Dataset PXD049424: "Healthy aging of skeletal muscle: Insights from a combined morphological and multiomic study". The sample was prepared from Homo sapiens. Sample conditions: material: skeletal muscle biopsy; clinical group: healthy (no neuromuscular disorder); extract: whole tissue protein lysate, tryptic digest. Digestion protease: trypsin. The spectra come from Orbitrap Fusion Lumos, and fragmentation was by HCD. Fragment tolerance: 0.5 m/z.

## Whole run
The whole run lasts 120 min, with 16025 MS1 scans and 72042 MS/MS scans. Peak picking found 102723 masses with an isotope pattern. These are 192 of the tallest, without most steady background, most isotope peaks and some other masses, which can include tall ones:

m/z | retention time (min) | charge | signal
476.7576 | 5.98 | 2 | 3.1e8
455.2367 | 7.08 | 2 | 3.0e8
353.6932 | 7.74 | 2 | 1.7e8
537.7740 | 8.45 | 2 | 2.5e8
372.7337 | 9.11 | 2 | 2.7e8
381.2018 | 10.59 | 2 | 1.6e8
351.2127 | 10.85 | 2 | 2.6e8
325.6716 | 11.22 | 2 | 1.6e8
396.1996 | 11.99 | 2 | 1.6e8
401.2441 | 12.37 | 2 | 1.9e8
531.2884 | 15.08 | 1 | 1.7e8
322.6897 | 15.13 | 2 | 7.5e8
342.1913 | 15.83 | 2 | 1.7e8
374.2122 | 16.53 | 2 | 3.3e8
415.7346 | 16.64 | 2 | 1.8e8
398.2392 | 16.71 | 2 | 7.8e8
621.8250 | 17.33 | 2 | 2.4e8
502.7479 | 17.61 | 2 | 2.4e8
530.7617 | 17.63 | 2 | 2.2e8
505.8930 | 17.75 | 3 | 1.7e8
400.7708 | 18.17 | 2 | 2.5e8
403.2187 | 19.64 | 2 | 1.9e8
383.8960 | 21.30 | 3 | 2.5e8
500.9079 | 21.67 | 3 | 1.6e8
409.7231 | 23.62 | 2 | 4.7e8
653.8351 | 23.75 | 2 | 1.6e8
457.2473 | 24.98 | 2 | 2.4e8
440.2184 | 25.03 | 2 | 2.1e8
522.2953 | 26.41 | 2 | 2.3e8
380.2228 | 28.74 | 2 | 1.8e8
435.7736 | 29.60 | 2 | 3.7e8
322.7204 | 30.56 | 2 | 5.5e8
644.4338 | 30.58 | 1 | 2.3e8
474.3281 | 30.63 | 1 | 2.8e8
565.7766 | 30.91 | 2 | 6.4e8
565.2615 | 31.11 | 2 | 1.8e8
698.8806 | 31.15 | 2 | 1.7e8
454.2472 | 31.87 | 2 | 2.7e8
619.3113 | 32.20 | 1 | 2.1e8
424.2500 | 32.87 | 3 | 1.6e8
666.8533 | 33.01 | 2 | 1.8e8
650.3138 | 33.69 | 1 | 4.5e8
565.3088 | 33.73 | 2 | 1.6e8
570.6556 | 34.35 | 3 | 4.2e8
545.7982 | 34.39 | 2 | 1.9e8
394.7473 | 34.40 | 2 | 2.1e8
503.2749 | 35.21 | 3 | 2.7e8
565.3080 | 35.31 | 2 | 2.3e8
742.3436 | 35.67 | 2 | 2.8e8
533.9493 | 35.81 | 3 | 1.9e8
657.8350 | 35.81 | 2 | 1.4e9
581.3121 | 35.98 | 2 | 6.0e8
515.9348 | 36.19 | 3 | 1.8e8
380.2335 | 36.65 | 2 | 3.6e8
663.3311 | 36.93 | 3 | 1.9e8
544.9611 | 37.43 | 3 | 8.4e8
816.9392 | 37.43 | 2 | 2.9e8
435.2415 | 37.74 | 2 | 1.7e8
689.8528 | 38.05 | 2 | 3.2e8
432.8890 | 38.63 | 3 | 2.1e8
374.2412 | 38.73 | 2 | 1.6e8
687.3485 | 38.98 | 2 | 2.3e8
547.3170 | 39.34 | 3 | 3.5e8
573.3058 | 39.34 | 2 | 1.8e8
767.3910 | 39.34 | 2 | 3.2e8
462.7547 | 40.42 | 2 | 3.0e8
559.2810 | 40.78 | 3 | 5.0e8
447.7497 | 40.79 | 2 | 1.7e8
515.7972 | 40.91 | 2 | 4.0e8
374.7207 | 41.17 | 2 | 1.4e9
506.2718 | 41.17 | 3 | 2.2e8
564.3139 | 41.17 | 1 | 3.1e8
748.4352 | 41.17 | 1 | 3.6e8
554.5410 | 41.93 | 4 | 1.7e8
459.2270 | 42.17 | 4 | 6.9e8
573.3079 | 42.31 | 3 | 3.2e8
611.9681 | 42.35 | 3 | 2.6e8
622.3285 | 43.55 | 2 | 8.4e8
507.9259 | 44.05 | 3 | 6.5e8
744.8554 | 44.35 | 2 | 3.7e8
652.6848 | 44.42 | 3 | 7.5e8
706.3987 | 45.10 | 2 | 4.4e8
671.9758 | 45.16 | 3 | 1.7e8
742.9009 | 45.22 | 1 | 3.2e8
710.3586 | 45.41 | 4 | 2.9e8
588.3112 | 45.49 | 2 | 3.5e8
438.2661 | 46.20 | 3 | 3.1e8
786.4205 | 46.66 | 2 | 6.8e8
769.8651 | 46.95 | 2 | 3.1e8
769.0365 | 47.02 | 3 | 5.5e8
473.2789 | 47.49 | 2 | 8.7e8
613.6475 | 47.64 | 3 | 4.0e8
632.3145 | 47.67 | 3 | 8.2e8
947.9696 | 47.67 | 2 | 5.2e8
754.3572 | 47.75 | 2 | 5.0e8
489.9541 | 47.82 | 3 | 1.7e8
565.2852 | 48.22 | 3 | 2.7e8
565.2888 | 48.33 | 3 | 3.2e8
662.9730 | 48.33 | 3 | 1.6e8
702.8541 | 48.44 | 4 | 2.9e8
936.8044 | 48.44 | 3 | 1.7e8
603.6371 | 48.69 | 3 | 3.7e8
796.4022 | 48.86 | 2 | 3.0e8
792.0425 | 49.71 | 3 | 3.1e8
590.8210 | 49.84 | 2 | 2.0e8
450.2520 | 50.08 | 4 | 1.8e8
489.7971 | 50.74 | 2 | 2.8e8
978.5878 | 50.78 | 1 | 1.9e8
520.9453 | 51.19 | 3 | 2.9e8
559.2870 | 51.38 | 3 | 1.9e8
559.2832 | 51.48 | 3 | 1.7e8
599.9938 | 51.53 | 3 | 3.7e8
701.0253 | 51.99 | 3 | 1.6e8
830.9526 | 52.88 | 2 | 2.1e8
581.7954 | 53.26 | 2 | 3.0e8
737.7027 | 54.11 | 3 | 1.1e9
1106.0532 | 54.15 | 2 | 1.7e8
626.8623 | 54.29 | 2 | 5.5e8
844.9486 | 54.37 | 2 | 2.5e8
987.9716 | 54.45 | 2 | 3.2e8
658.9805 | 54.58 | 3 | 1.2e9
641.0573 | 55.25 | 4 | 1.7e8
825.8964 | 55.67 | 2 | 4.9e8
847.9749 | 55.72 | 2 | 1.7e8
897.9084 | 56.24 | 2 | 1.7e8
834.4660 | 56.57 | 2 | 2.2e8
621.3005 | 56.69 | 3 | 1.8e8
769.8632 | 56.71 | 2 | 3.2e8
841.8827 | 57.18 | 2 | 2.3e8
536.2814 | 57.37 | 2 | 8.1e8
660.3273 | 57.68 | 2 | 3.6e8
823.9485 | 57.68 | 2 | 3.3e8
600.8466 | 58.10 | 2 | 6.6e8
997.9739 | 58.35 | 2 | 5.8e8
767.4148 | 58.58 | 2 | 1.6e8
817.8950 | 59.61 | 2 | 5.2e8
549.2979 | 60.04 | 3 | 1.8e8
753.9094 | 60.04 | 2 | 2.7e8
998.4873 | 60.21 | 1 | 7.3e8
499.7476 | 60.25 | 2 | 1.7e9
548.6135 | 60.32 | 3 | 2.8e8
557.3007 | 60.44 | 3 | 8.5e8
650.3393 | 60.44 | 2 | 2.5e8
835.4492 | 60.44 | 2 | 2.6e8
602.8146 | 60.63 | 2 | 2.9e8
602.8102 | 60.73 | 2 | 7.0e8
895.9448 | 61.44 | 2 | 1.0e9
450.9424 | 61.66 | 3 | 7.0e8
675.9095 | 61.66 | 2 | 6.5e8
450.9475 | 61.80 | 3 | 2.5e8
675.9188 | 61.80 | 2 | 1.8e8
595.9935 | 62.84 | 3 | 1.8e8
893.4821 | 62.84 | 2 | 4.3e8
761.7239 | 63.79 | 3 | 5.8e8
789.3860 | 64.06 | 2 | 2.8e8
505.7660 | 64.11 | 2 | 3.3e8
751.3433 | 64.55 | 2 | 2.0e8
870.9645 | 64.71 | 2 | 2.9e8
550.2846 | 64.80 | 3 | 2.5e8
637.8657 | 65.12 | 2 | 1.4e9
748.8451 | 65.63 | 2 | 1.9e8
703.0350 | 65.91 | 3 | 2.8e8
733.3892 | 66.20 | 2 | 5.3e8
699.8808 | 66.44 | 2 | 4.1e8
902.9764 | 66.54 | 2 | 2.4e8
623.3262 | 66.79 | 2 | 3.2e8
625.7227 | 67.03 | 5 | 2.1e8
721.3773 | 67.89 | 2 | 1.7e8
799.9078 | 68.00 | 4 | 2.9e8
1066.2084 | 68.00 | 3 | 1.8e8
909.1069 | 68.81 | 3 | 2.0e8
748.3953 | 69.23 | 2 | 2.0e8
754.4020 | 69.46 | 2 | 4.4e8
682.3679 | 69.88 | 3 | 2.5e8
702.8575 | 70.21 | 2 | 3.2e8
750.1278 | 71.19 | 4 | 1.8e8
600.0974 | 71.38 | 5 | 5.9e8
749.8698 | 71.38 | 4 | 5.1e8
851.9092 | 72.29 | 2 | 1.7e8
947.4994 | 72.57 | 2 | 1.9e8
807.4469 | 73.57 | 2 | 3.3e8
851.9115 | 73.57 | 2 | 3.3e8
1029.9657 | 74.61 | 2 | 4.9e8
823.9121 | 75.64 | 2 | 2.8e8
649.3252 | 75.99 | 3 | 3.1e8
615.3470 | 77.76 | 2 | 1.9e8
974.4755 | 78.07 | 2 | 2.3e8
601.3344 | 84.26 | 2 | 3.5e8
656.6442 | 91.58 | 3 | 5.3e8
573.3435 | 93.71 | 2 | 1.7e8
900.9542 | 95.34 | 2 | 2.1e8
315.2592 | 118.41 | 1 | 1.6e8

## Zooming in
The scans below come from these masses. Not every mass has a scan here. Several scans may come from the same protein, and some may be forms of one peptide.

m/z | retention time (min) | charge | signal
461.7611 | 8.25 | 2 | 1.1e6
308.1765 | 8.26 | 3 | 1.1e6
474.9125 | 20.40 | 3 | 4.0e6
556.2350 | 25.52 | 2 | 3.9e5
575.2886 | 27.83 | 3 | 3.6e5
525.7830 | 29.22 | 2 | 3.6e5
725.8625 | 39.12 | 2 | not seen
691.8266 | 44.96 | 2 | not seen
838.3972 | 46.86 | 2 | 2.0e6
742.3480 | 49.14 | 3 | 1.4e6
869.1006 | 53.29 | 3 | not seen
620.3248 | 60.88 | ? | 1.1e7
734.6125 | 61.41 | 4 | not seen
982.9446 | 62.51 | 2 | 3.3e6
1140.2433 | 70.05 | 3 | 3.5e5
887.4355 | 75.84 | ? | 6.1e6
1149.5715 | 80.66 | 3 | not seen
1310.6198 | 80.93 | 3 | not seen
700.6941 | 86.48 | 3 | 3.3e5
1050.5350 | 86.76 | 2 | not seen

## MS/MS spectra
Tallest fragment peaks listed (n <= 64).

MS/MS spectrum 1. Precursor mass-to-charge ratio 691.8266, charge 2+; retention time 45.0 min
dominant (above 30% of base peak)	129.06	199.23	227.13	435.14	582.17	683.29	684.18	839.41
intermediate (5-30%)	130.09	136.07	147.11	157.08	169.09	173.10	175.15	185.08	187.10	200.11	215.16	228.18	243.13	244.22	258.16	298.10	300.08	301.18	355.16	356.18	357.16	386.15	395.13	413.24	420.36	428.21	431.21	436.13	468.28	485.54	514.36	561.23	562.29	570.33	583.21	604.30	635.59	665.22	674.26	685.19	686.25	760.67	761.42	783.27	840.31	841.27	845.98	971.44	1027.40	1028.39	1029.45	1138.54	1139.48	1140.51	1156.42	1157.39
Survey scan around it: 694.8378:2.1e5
Ions assigned:
199.23	a_2
435.14	y_3
227.13	b_2
839.41	y_7
582.17	y_4
129.06	y_1-H2O
1027.40	y_9
840.31	y_7 M+1
1139.48	y_10-NH3
436.13	y_3 M+1
298.10	y_2
413.24	b_4
147.11	y_1
514.36	y_9^2
1156.42	y_10
1140.51	y_10-NH3 M+1
665.22	y_5-H2O
420.36	y_7^2
356.18	b_3
395.13	b_4-H2O
Rank 1: ILEGMGVTFHC[Trioxidation]K, probability 90%

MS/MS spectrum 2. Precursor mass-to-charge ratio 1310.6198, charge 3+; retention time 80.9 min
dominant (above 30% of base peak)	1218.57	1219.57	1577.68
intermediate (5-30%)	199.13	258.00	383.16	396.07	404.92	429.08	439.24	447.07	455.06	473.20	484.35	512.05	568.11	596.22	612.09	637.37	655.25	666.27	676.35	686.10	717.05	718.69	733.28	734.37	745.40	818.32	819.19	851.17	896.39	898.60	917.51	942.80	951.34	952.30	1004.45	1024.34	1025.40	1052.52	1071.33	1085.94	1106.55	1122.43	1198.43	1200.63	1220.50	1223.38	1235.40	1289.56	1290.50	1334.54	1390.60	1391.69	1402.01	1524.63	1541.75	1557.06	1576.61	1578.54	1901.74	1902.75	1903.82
Ions assigned:
1218.57	y_10
1219.57	y_10 M+1
1289.56	y_11
1576.61	y_14
917.51	y_7
733.28	b_6
951.34	y_17^2
818.32	y_6
896.39	b_7
655.25	y_5
1390.60	y_12
199.13	b_2-NH3
439.24	y_3
1290.50	y_11 M+1
455.06	b_4-H2O
473.20	b_4
1024.34	b_8
568.11	y_4
1334.54	b_11-H2O
819.19	y_6 M+1
1524.63	b_13
Rank 1: SQQEM[Oxidation]LYQTQVTAFVQ[Deamidated]EPKVGETAPGFVYSEYEK via the M+1 peak, probability 45%; or SQQEM[Oxidation]LYQTQVTAFVQEPKVGETAPGFVYSEYEK via the M+2 peak, probability 40%; or SQQEM[Oxidation]LYQ[Deamidated]TQVTAFVQEPKVGETAPGFVYSEYEK via the M+1 peak, probability 5%
A deamidated peptide is hard to tell from a heavier isotope of the unmodified one.

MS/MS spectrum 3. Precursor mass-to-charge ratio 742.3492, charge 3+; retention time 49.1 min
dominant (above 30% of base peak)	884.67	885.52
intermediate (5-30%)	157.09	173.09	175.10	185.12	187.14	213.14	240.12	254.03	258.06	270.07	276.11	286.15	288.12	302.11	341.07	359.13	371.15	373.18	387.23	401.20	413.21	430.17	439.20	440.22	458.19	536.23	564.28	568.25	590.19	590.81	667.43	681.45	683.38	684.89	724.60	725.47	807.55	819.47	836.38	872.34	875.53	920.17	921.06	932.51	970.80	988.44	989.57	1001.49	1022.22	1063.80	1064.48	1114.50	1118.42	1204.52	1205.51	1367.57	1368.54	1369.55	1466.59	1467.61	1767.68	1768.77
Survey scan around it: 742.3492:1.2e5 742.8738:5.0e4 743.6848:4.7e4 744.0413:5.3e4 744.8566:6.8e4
Ions assigned:
884.67	y_14^2
1367.57	y_10
1368.54	y_10 M+1
1204.52	y_9
1063.80	y_18^2
920.17	y_15^2
1205.51	y_9 M+1
590.19	y_14^3
157.09	b_2
970.80	y_16^2
836.38	y_13^2
1768.77	b_16-H2O
258.06	a_3 or y_2-H2O
1466.59	y_11
807.55	y_12^2
875.53	y_14-H2O^2
359.13	a_4
988.44	y_7
286.15	b_3
276.11	y_2
439.20	y_3
458.19	b_5
568.25	y_4
413.21	y_6^2
1767.68	y_14
387.23	b_4
Rank 1: VGETAPGFVYSEYEKEYEK, probability 99%

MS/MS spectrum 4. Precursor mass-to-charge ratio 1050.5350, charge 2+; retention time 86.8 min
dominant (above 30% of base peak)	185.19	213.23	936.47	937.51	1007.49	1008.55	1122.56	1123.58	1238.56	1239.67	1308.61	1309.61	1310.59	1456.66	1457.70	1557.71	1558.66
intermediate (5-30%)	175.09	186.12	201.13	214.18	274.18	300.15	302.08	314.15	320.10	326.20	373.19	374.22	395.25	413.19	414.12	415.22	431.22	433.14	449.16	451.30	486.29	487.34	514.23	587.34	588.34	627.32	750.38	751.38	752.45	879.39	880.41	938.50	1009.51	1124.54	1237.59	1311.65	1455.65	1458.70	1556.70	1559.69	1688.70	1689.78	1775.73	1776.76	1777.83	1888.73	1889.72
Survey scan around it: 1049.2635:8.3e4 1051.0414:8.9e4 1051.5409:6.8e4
Ions assigned:
213.23	b_2
1308.61	y_12
1007.49	y_9
185.19	a_2
1122.56	y_10
936.47	y_8
1237.59	y_11
1455.65	y_13
373.19	y_3
1556.70	y_14
413.19	b_4
395.25	b_4-H2O
750.38	y_6
175.09	y_1
587.34	y_5
274.18	y_2
486.29	y_4
879.39	y_7
326.20	b_3
627.32	b_6-H2O
Rank 1: LVISMTFADDAGEYTIVVR, probability 99%

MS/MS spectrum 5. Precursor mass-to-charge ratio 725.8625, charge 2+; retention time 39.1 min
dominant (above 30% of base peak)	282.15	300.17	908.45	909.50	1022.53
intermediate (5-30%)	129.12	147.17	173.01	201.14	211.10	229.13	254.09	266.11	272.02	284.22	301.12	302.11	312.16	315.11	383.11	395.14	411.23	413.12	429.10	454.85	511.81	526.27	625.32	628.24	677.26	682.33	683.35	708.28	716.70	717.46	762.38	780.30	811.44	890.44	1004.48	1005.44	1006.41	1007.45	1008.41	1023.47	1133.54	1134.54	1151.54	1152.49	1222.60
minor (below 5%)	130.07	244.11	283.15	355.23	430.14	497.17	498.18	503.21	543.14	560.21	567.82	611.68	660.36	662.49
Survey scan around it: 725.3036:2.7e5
Ions assigned:
908.45	y_8
300.17	b_3
282.15	b_3-H2O
1022.53	y_9
909.50	y_8 M+1
229.13	b_2
211.10	b_2-H2O
429.10	b_4
1151.54	y_10
201.14	a_2
526.27	y_4
284.22	y_2
682.33	y_6
1023.47	y_9 M+1
454.85	y_8^2
511.81	y_9^2
413.12	y_3
1005.44	y_9-NH3
411.23	b_4-H2O
625.32	y_5
1134.54	y_10-NH3
811.44	y_7
890.44	y_8-H2O
683.35	y_6 M+1
1152.49	y_10 M+1
129.12	y_1-H2O
147.17	y_1
395.14	y_3-H2O
266.11	y_2-H2O
1222.60	y_11
1006.41	y_9-NH3 M+1
1004.48	y_9-H2O
1133.54	y_10-H2O
430.14	b_4 M+1
543.14	b_5
662.49	y_12^2
Rank 1: [Formyl]-VTAENPEGVIEHK, probability 90%

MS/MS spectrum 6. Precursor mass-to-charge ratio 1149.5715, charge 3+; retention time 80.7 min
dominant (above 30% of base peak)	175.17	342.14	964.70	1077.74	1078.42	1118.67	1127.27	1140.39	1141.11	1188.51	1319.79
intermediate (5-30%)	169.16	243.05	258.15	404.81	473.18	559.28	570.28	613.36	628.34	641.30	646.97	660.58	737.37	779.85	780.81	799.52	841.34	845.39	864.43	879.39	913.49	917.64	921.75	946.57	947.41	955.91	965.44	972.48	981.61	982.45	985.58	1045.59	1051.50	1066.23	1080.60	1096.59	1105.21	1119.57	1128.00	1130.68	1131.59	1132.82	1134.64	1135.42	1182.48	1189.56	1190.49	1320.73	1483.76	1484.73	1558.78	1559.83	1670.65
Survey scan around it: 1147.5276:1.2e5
Ions assigned:
342.14	b_3
1319.79	y_11
570.28	y_5
921.75	y_17^2
473.18	b_4 or y_4
1558.78	y_14
660.58	y_11^2
1559.83	y_14 M+1
1320.73	y_11 M+1
1105.21	y_21-H2O^2
243.05	b_2
799.52	y_7
985.58	y_19^2
972.48	b_9-H2O
258.15	y_2-NH3
Rank 1: [Formyl]-DVVMTDTSLTEEQAGPGEPAAPYFITKPVVQK, probability 30%

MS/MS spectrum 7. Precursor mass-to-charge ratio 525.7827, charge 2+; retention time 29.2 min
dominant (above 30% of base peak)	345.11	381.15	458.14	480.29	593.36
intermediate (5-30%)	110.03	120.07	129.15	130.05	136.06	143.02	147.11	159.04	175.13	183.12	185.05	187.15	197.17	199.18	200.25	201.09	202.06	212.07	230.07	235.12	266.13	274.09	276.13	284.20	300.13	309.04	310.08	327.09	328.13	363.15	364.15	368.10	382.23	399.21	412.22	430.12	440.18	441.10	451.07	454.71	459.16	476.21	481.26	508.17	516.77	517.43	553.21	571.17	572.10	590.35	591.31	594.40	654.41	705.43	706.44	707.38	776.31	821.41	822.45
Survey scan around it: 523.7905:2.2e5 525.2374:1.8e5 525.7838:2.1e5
Ions assigned:
381.15	y_3
593.36	y_5
345.11	b_3
480.29	y_4
458.14	b_4
327.09	b_3-H2O
363.15	y_3-H2O
129.15	y_1-H2O
706.44	y_6
284.20	y_2
516.77	parent-H2O^2
382.23	y_3 M+1
212.07	b_2-H2O
459.16	b_4 M+1
821.41	y_7
571.17	b_5
147.11	y_1
594.40	y_5 M+1
230.07	b_2
266.13	y_2-H2O
440.18	b_4-H2O
110.03	immonium H
707.38	y_6 M+1
454.71	y_8^2
481.26	y_4 M+1
822.45	y_7 M+1
143.02	b_1
553.21	b_5-H2O
Rank 1: [Formyl]-NSDIIVPHK, probability 85%

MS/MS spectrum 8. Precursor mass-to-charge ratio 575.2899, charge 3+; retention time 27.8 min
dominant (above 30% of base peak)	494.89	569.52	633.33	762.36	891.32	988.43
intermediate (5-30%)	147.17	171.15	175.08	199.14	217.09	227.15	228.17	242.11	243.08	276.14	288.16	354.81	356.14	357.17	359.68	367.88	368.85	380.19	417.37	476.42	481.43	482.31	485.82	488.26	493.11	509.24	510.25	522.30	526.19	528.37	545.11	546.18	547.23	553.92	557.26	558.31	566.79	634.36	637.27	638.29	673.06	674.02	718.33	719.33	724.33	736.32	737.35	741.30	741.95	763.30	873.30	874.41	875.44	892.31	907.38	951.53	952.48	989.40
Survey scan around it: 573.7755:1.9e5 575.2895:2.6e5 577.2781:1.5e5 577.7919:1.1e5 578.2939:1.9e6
Ions assigned:
494.89	y_8^2
633.33	y_5
988.43	y_8
762.36	y_6
569.52	parent-H2O^3
891.32	y_7
736.32	b_6
718.33	b_6-H2O
509.24	b_4
288.16	y_2
637.27	b_5
989.40	y_8 M+1
546.18	y_4 or b_9^2
417.37	b_7^2
763.30	y_6 M+1
485.82	y_8-H2O^2
175.08	y_1
380.19	b_3
634.36	y_5 M+1
673.06	y_11^2
892.31	y_7 M+1
737.35	b_6 M+1
638.29	b_5 M+1
741.30	y_12^2
510.25	b_4 M+1
873.30	y_7-H2O
Rank 1: [Formyl]-ITHEKVPEESEELR, probability 85%

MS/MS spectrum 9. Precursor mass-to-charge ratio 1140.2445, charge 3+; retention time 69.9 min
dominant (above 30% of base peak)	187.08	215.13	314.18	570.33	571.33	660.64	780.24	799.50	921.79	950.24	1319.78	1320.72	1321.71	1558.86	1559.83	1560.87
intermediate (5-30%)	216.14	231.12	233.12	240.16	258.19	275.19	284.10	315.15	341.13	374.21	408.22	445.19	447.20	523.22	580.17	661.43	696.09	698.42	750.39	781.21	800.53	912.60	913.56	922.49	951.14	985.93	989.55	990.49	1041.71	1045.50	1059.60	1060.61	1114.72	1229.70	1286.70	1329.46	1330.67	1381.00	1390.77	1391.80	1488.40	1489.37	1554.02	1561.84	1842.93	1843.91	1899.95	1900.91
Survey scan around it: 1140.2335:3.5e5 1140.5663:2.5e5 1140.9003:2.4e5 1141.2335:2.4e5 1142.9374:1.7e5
Ions assigned:
215.13	b_2
314.18	b_3
1319.78	y_11
570.33	y_5
187.08	a_2
780.24	y_14^2 or y_22-H2O^3
1558.86	y_14
660.64	y_11^2
950.24	y_18^2
921.79	y_17^2
799.50	y_7
571.33	y_5 M+1
1059.60	y_9
912.60	y_8
696.09	y_12^2
985.93	y_19^2
258.19	y_2-NH3
800.53	y_7 M+1
374.21	y_3
698.42	y_6
1045.50	b_10-H2O
1329.46	y_25^2
445.19	b_4
1041.71	b_21-H2O^2 or y_9-H2O
1390.77	y_12
1060.61	y_9 M+1
275.19	y_2
Rank 1: DVVMTDTSLTEEQAGPGEPAAPYFITKPVVQK, probability 99%

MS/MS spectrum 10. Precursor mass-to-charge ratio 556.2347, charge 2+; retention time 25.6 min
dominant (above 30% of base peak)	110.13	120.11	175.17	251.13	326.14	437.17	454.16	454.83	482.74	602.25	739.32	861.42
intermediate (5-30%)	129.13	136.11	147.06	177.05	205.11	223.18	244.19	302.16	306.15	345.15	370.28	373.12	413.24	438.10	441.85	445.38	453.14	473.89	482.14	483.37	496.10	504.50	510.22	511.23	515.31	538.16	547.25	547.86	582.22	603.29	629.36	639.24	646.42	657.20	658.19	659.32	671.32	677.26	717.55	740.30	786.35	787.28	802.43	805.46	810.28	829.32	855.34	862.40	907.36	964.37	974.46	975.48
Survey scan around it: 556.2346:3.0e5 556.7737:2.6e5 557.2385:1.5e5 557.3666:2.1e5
Ions assigned:
175.17	y_1
454.16	y_7^2
326.14	y_2
482.74	y_8^2
602.25	y_4
739.32	y_5
110.13	immonium H
437.17	y_3-H2O
786.35	b_7
510.22	b_5
964.37	y_8
907.36	y_7
810.28	y_6
547.25	parent-H2O^2
302.16	b_3
740.30	y_5 M+1
177.05	a_2
787.28	b_7 M+1
511.23	b_5 M+1
603.29	y_4 M+1
205.11	b_2
639.24	b_6-H2O
373.12	b_4
370.28	y_5^2
629.36	a_6
Rank 1: FGPAHFEC[Trioxidation]R, probability 90%

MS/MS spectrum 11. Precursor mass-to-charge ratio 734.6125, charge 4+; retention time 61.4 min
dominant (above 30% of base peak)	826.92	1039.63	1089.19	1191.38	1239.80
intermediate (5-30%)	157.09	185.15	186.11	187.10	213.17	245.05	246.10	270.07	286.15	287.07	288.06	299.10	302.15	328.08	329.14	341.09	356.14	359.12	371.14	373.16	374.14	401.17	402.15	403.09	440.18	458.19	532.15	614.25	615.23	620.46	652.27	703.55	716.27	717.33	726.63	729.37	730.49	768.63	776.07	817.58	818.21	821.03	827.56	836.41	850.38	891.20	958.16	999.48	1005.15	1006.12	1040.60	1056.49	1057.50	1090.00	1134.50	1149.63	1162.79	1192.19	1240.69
Compared with scan 3, this peptide measures about 710.40 Da heavier. The peaks in common include scan 3's b_2, b_3 and b_5. Shifted by that mass, divided by the ion's charge: that scan's y_3 to 1149.63 (y_9 here), y_6^2 to 768.63 (y_12^2 here), y_12^2 to 1162.79 (y_18^2 here), y_13^2 to 1191.38 (y_19^2 here), y_14^2 to 1239.80 (y_20^2 here).
Ions assigned:
826.92	y_20^3
1039.63	y_16^2
1239.80	y_20^2
1191.38	y_19^2
1089.19	y_17^2
958.16	y_15^2
850.38	y_13^2 or y_21^3
288.06	y_2
1162.79	y_18^2
401.17	y_3
458.19	b_5
440.18	b_5-H2O
157.09	b_2
1149.63	y_9
768.63	y_12^2
359.12	a_4
729.37	y_6
726.63	y_17^3
286.15	b_3
Rank 1: VGETAPGFVYSEYEKEYEKEQALIR, probability 99%

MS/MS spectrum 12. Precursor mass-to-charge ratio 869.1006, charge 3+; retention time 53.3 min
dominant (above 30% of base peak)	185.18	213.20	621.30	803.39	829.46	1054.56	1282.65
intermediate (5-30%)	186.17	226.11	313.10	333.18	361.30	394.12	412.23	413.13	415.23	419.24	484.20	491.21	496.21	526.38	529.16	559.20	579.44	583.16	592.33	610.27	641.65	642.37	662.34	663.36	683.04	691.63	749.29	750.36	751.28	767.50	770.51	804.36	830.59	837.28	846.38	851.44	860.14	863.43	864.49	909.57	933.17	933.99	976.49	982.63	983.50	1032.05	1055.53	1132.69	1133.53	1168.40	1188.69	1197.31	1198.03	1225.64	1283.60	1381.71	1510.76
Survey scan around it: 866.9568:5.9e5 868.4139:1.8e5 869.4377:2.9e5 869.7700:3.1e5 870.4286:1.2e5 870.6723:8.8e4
Ions assigned:
185.18	a_2
829.46	y_6
1054.56	y_8
213.20	b_2
1282.65	y_11
1132.69	y_21^2
830.59	y_6 M+1
1283.60	y_11 M+1
933.17	y_16^2
496.21	y_3
1197.31	y_22^2
982.63	y_17^2
333.18	y_2
863.43	parent-H2O^3
1381.71	y_12
1225.64	y_10
662.34	b_13^2
642.37	b_7
1032.05	y_18^2
767.50	b_16-H2O^2
691.63	y_12^2
415.23	y_6^2
Rank 1: LVEGGSVVFGC[Trioxidation]QVGGNPKPHVYWK, probability 85%

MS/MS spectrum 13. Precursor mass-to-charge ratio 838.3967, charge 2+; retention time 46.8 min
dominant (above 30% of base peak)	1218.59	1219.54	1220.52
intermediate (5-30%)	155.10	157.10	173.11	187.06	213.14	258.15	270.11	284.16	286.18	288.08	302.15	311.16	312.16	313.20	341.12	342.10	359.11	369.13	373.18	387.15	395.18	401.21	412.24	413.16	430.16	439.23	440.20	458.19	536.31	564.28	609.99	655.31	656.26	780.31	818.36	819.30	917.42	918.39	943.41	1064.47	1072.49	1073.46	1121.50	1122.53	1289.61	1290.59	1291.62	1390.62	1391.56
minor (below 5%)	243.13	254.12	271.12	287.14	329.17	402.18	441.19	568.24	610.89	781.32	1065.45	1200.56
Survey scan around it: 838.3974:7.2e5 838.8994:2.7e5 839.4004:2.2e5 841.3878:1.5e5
Relative to scan 3, the neutral mass is about 549.25 Da lighter. Recurring here: scan 3's b_2, b_3, b_4, b_5, y_3 and y_4. Moved by the same mass, divided by the ion's charge: that scan's y_9 to 655.31 (y_5 here), y_10 to 818.36 (y_6 here), y_11 to 917.42 (y_7 here), y_14 to 1218.59 (y_10 here), y_14^2 to 609.99 (y_10^2 here).
Ions assigned:
1219.54	b_12-H2O
1218.59	y_10
1220.52	b_12-H2O M+1
609.99	y_10^2
818.36	y_6
655.31	y_5
359.11	a_4
440.20	b_5-H2O
286.18	b_3
1121.50	y_9
1289.61	y_11
819.30	y_6 M+1
458.19	b_5
1122.53	y_9 M+1
917.42	y_7
157.10	b_2
369.13	b_4-H2O
387.15	b_4
439.23	y_3
430.16	a_5
656.26	y_5 M+1
1390.62	y_12
1391.56	y_12 M+1
1064.47	y_8
1200.56	y_10-H2O
568.24	y_4
Rank 1: VGETAPGFVYSEYEK, probability 99%

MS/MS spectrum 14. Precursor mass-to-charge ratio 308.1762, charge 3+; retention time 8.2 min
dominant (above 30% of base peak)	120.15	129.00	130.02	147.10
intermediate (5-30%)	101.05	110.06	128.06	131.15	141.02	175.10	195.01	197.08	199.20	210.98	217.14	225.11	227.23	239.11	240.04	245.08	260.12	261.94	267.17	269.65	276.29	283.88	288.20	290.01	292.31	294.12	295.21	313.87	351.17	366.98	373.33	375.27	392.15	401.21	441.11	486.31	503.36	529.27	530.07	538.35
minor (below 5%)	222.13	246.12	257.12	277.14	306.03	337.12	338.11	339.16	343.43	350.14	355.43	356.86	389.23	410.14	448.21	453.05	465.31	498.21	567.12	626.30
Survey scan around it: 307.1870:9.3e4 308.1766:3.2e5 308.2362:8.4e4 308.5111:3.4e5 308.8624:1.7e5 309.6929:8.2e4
Ions assigned:
129.00	y_1-H2O or b_2^2
120.15	immonium F
147.10	y_1
294.12	y_2
240.04	b_2-NH3
538.35	y_4
441.11	y_3
269.65	y_4^2
239.11	b_2-H2O
101.05	a_1
257.12	b_2
Rank 1: QQKPFFK, probability 99%

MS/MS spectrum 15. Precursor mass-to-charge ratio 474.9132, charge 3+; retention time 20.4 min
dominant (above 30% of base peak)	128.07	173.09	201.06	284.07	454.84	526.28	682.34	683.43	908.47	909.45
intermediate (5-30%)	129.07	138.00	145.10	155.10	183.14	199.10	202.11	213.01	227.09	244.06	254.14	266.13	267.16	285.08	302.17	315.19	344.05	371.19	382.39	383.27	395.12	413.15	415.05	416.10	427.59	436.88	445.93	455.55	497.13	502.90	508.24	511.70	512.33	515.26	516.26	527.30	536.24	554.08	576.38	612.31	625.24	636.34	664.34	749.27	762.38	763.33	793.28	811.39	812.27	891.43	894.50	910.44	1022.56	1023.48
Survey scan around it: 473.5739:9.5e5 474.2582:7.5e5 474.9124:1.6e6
Compared with scan 5, the neutral mass is about 27.99 Da lighter. The peaks in common include scan 5's y_4, y_5, y_6, y_7, y_8, y_8^2, y_9 and y_9^2. Moved by the same mass: scan 5's b_2 to 201.06, b_5 to 515.26.
Ions assigned:
173.09	a_2
908.47	y_8
682.34	y_6
201.06	b_2
909.45	y_8 M+1
284.07	y_2
454.84	y_8^2
683.43	y_6 M+1
526.28	y_4
515.26	b_5
244.06	a_3
266.13	y_2-H2O
1022.56	y_9
811.39	y_7
254.14	b_3-H2O
527.30	y_4 M+1
625.24	y_5
511.70	y_9^2
516.26	b_5 M+1
413.15	y_3
371.19	b_7^2
576.38	y_10^2
508.24	y_4-H2O
612.31	b_6
891.43	y_8-NH3
502.90	y_9-H2O^2
Rank 1: VTAENPEGVIEHK, probability 99%

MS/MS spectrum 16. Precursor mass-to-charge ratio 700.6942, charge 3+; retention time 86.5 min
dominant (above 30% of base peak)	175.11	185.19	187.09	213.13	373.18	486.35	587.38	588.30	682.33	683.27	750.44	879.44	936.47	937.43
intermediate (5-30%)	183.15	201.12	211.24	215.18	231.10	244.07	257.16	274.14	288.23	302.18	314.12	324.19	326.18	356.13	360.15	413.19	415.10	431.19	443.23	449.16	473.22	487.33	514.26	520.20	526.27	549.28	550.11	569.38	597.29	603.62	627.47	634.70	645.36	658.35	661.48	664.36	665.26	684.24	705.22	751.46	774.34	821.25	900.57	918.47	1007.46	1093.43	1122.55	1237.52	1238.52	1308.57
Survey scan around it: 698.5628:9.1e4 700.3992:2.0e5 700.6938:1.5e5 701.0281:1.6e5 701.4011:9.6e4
The same neutral mass as scan 4, in a different charge state and at about the same time. Shared peaks include that scan's y_5, y_6, y_7, y_8, y_9, y_10, y_11 and y_12.
Ions assigned:
936.47	y_8
175.11	y_1
587.38	y_5
750.44	y_6
185.19	a_2
373.18	y_3
213.13	b_2
486.35	y_4
937.43	y_8 M+1
879.44	y_7
588.30	y_5 M+1
187.09	y_3^2
751.46	y_6 M+1
1007.46	y_9
1237.52	y_11
413.19	b_4
1122.55	y_10
1308.57	y_12
326.18	b_3
274.14	y_2
1238.52	y_11 M+1
487.33	y_4 M+1
526.27	b_5-H2O
774.34	b_7-H2O
918.47	y_8-H2O
1093.43	b_10
569.38	y_5-H2O
645.36	b_6
257.16	y_2-NH3
Rank 1: LVISMTFADDAGEYTIVVR, probability 99%

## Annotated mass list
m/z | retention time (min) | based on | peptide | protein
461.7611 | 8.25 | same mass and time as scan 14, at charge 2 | QQKPFFK | TTN
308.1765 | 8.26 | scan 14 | QQKPFFK | TTN
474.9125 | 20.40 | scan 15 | VTAENPEGVIEHK | TTN
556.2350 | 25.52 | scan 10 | FGPAHFEC[Trioxidation]R | TTN
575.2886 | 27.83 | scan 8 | [Formyl]-ITHEKVPEESEELR | TTN
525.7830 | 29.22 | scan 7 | [Formyl]-NSDIIVPHK | TTN
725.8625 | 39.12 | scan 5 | [Formyl]-VTAENPEGVIEHK | TTN
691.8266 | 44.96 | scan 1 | ILEGMGVTFHC[Trioxidation]K | TTN
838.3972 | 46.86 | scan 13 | VGETAPGFVYSEYEK | TTN
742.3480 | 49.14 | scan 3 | VGETAPGFVYSEYEKEYEK | TTN
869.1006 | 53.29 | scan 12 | LVEGGSVVFGC[Trioxidation]QVGGNPKPHVYWK | TTN
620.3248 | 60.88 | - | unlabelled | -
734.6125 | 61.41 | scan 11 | VGETAPGFVYSEYEKEYEKEQALIR | TTN
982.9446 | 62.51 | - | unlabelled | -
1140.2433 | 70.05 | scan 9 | DVVMTDTSLTEEQAGPGEPAAPYFITKPVVQK | TTN
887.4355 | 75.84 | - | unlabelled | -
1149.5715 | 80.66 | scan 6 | [Formyl]-DVVMTDTSLTEEQAGPGEPAAPYFITKPVVQK (only a guess) | TTN, if the peptide is right
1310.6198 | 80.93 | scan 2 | SQQEM[Oxidation]LYQTQVTAFVQ[Deamidated]EPKVGETAPGFVYSEYEK via the M+1 peak (uncertain) | TTN
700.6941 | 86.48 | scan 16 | LVISMTFADDAGEYTIVVR | TTN
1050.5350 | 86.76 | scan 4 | LVISMTFADDAGEYTIVVR | TTN

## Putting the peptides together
- Scans 1, 2, 3, 4, 5, 7, 8, 9, 10, 11, 12, 13, 14, 15 and 16: 13 peptides of Titin (TTN, Q8WZ42). These scans cover residues 1061-1116, 1141-1159, 1183-1226, 1302-1313, 1592-1600, 1700-1706, 1717-1725, 1912-1924 and 1985-1998 of its 34350 residues. Scan 6 may belong here too.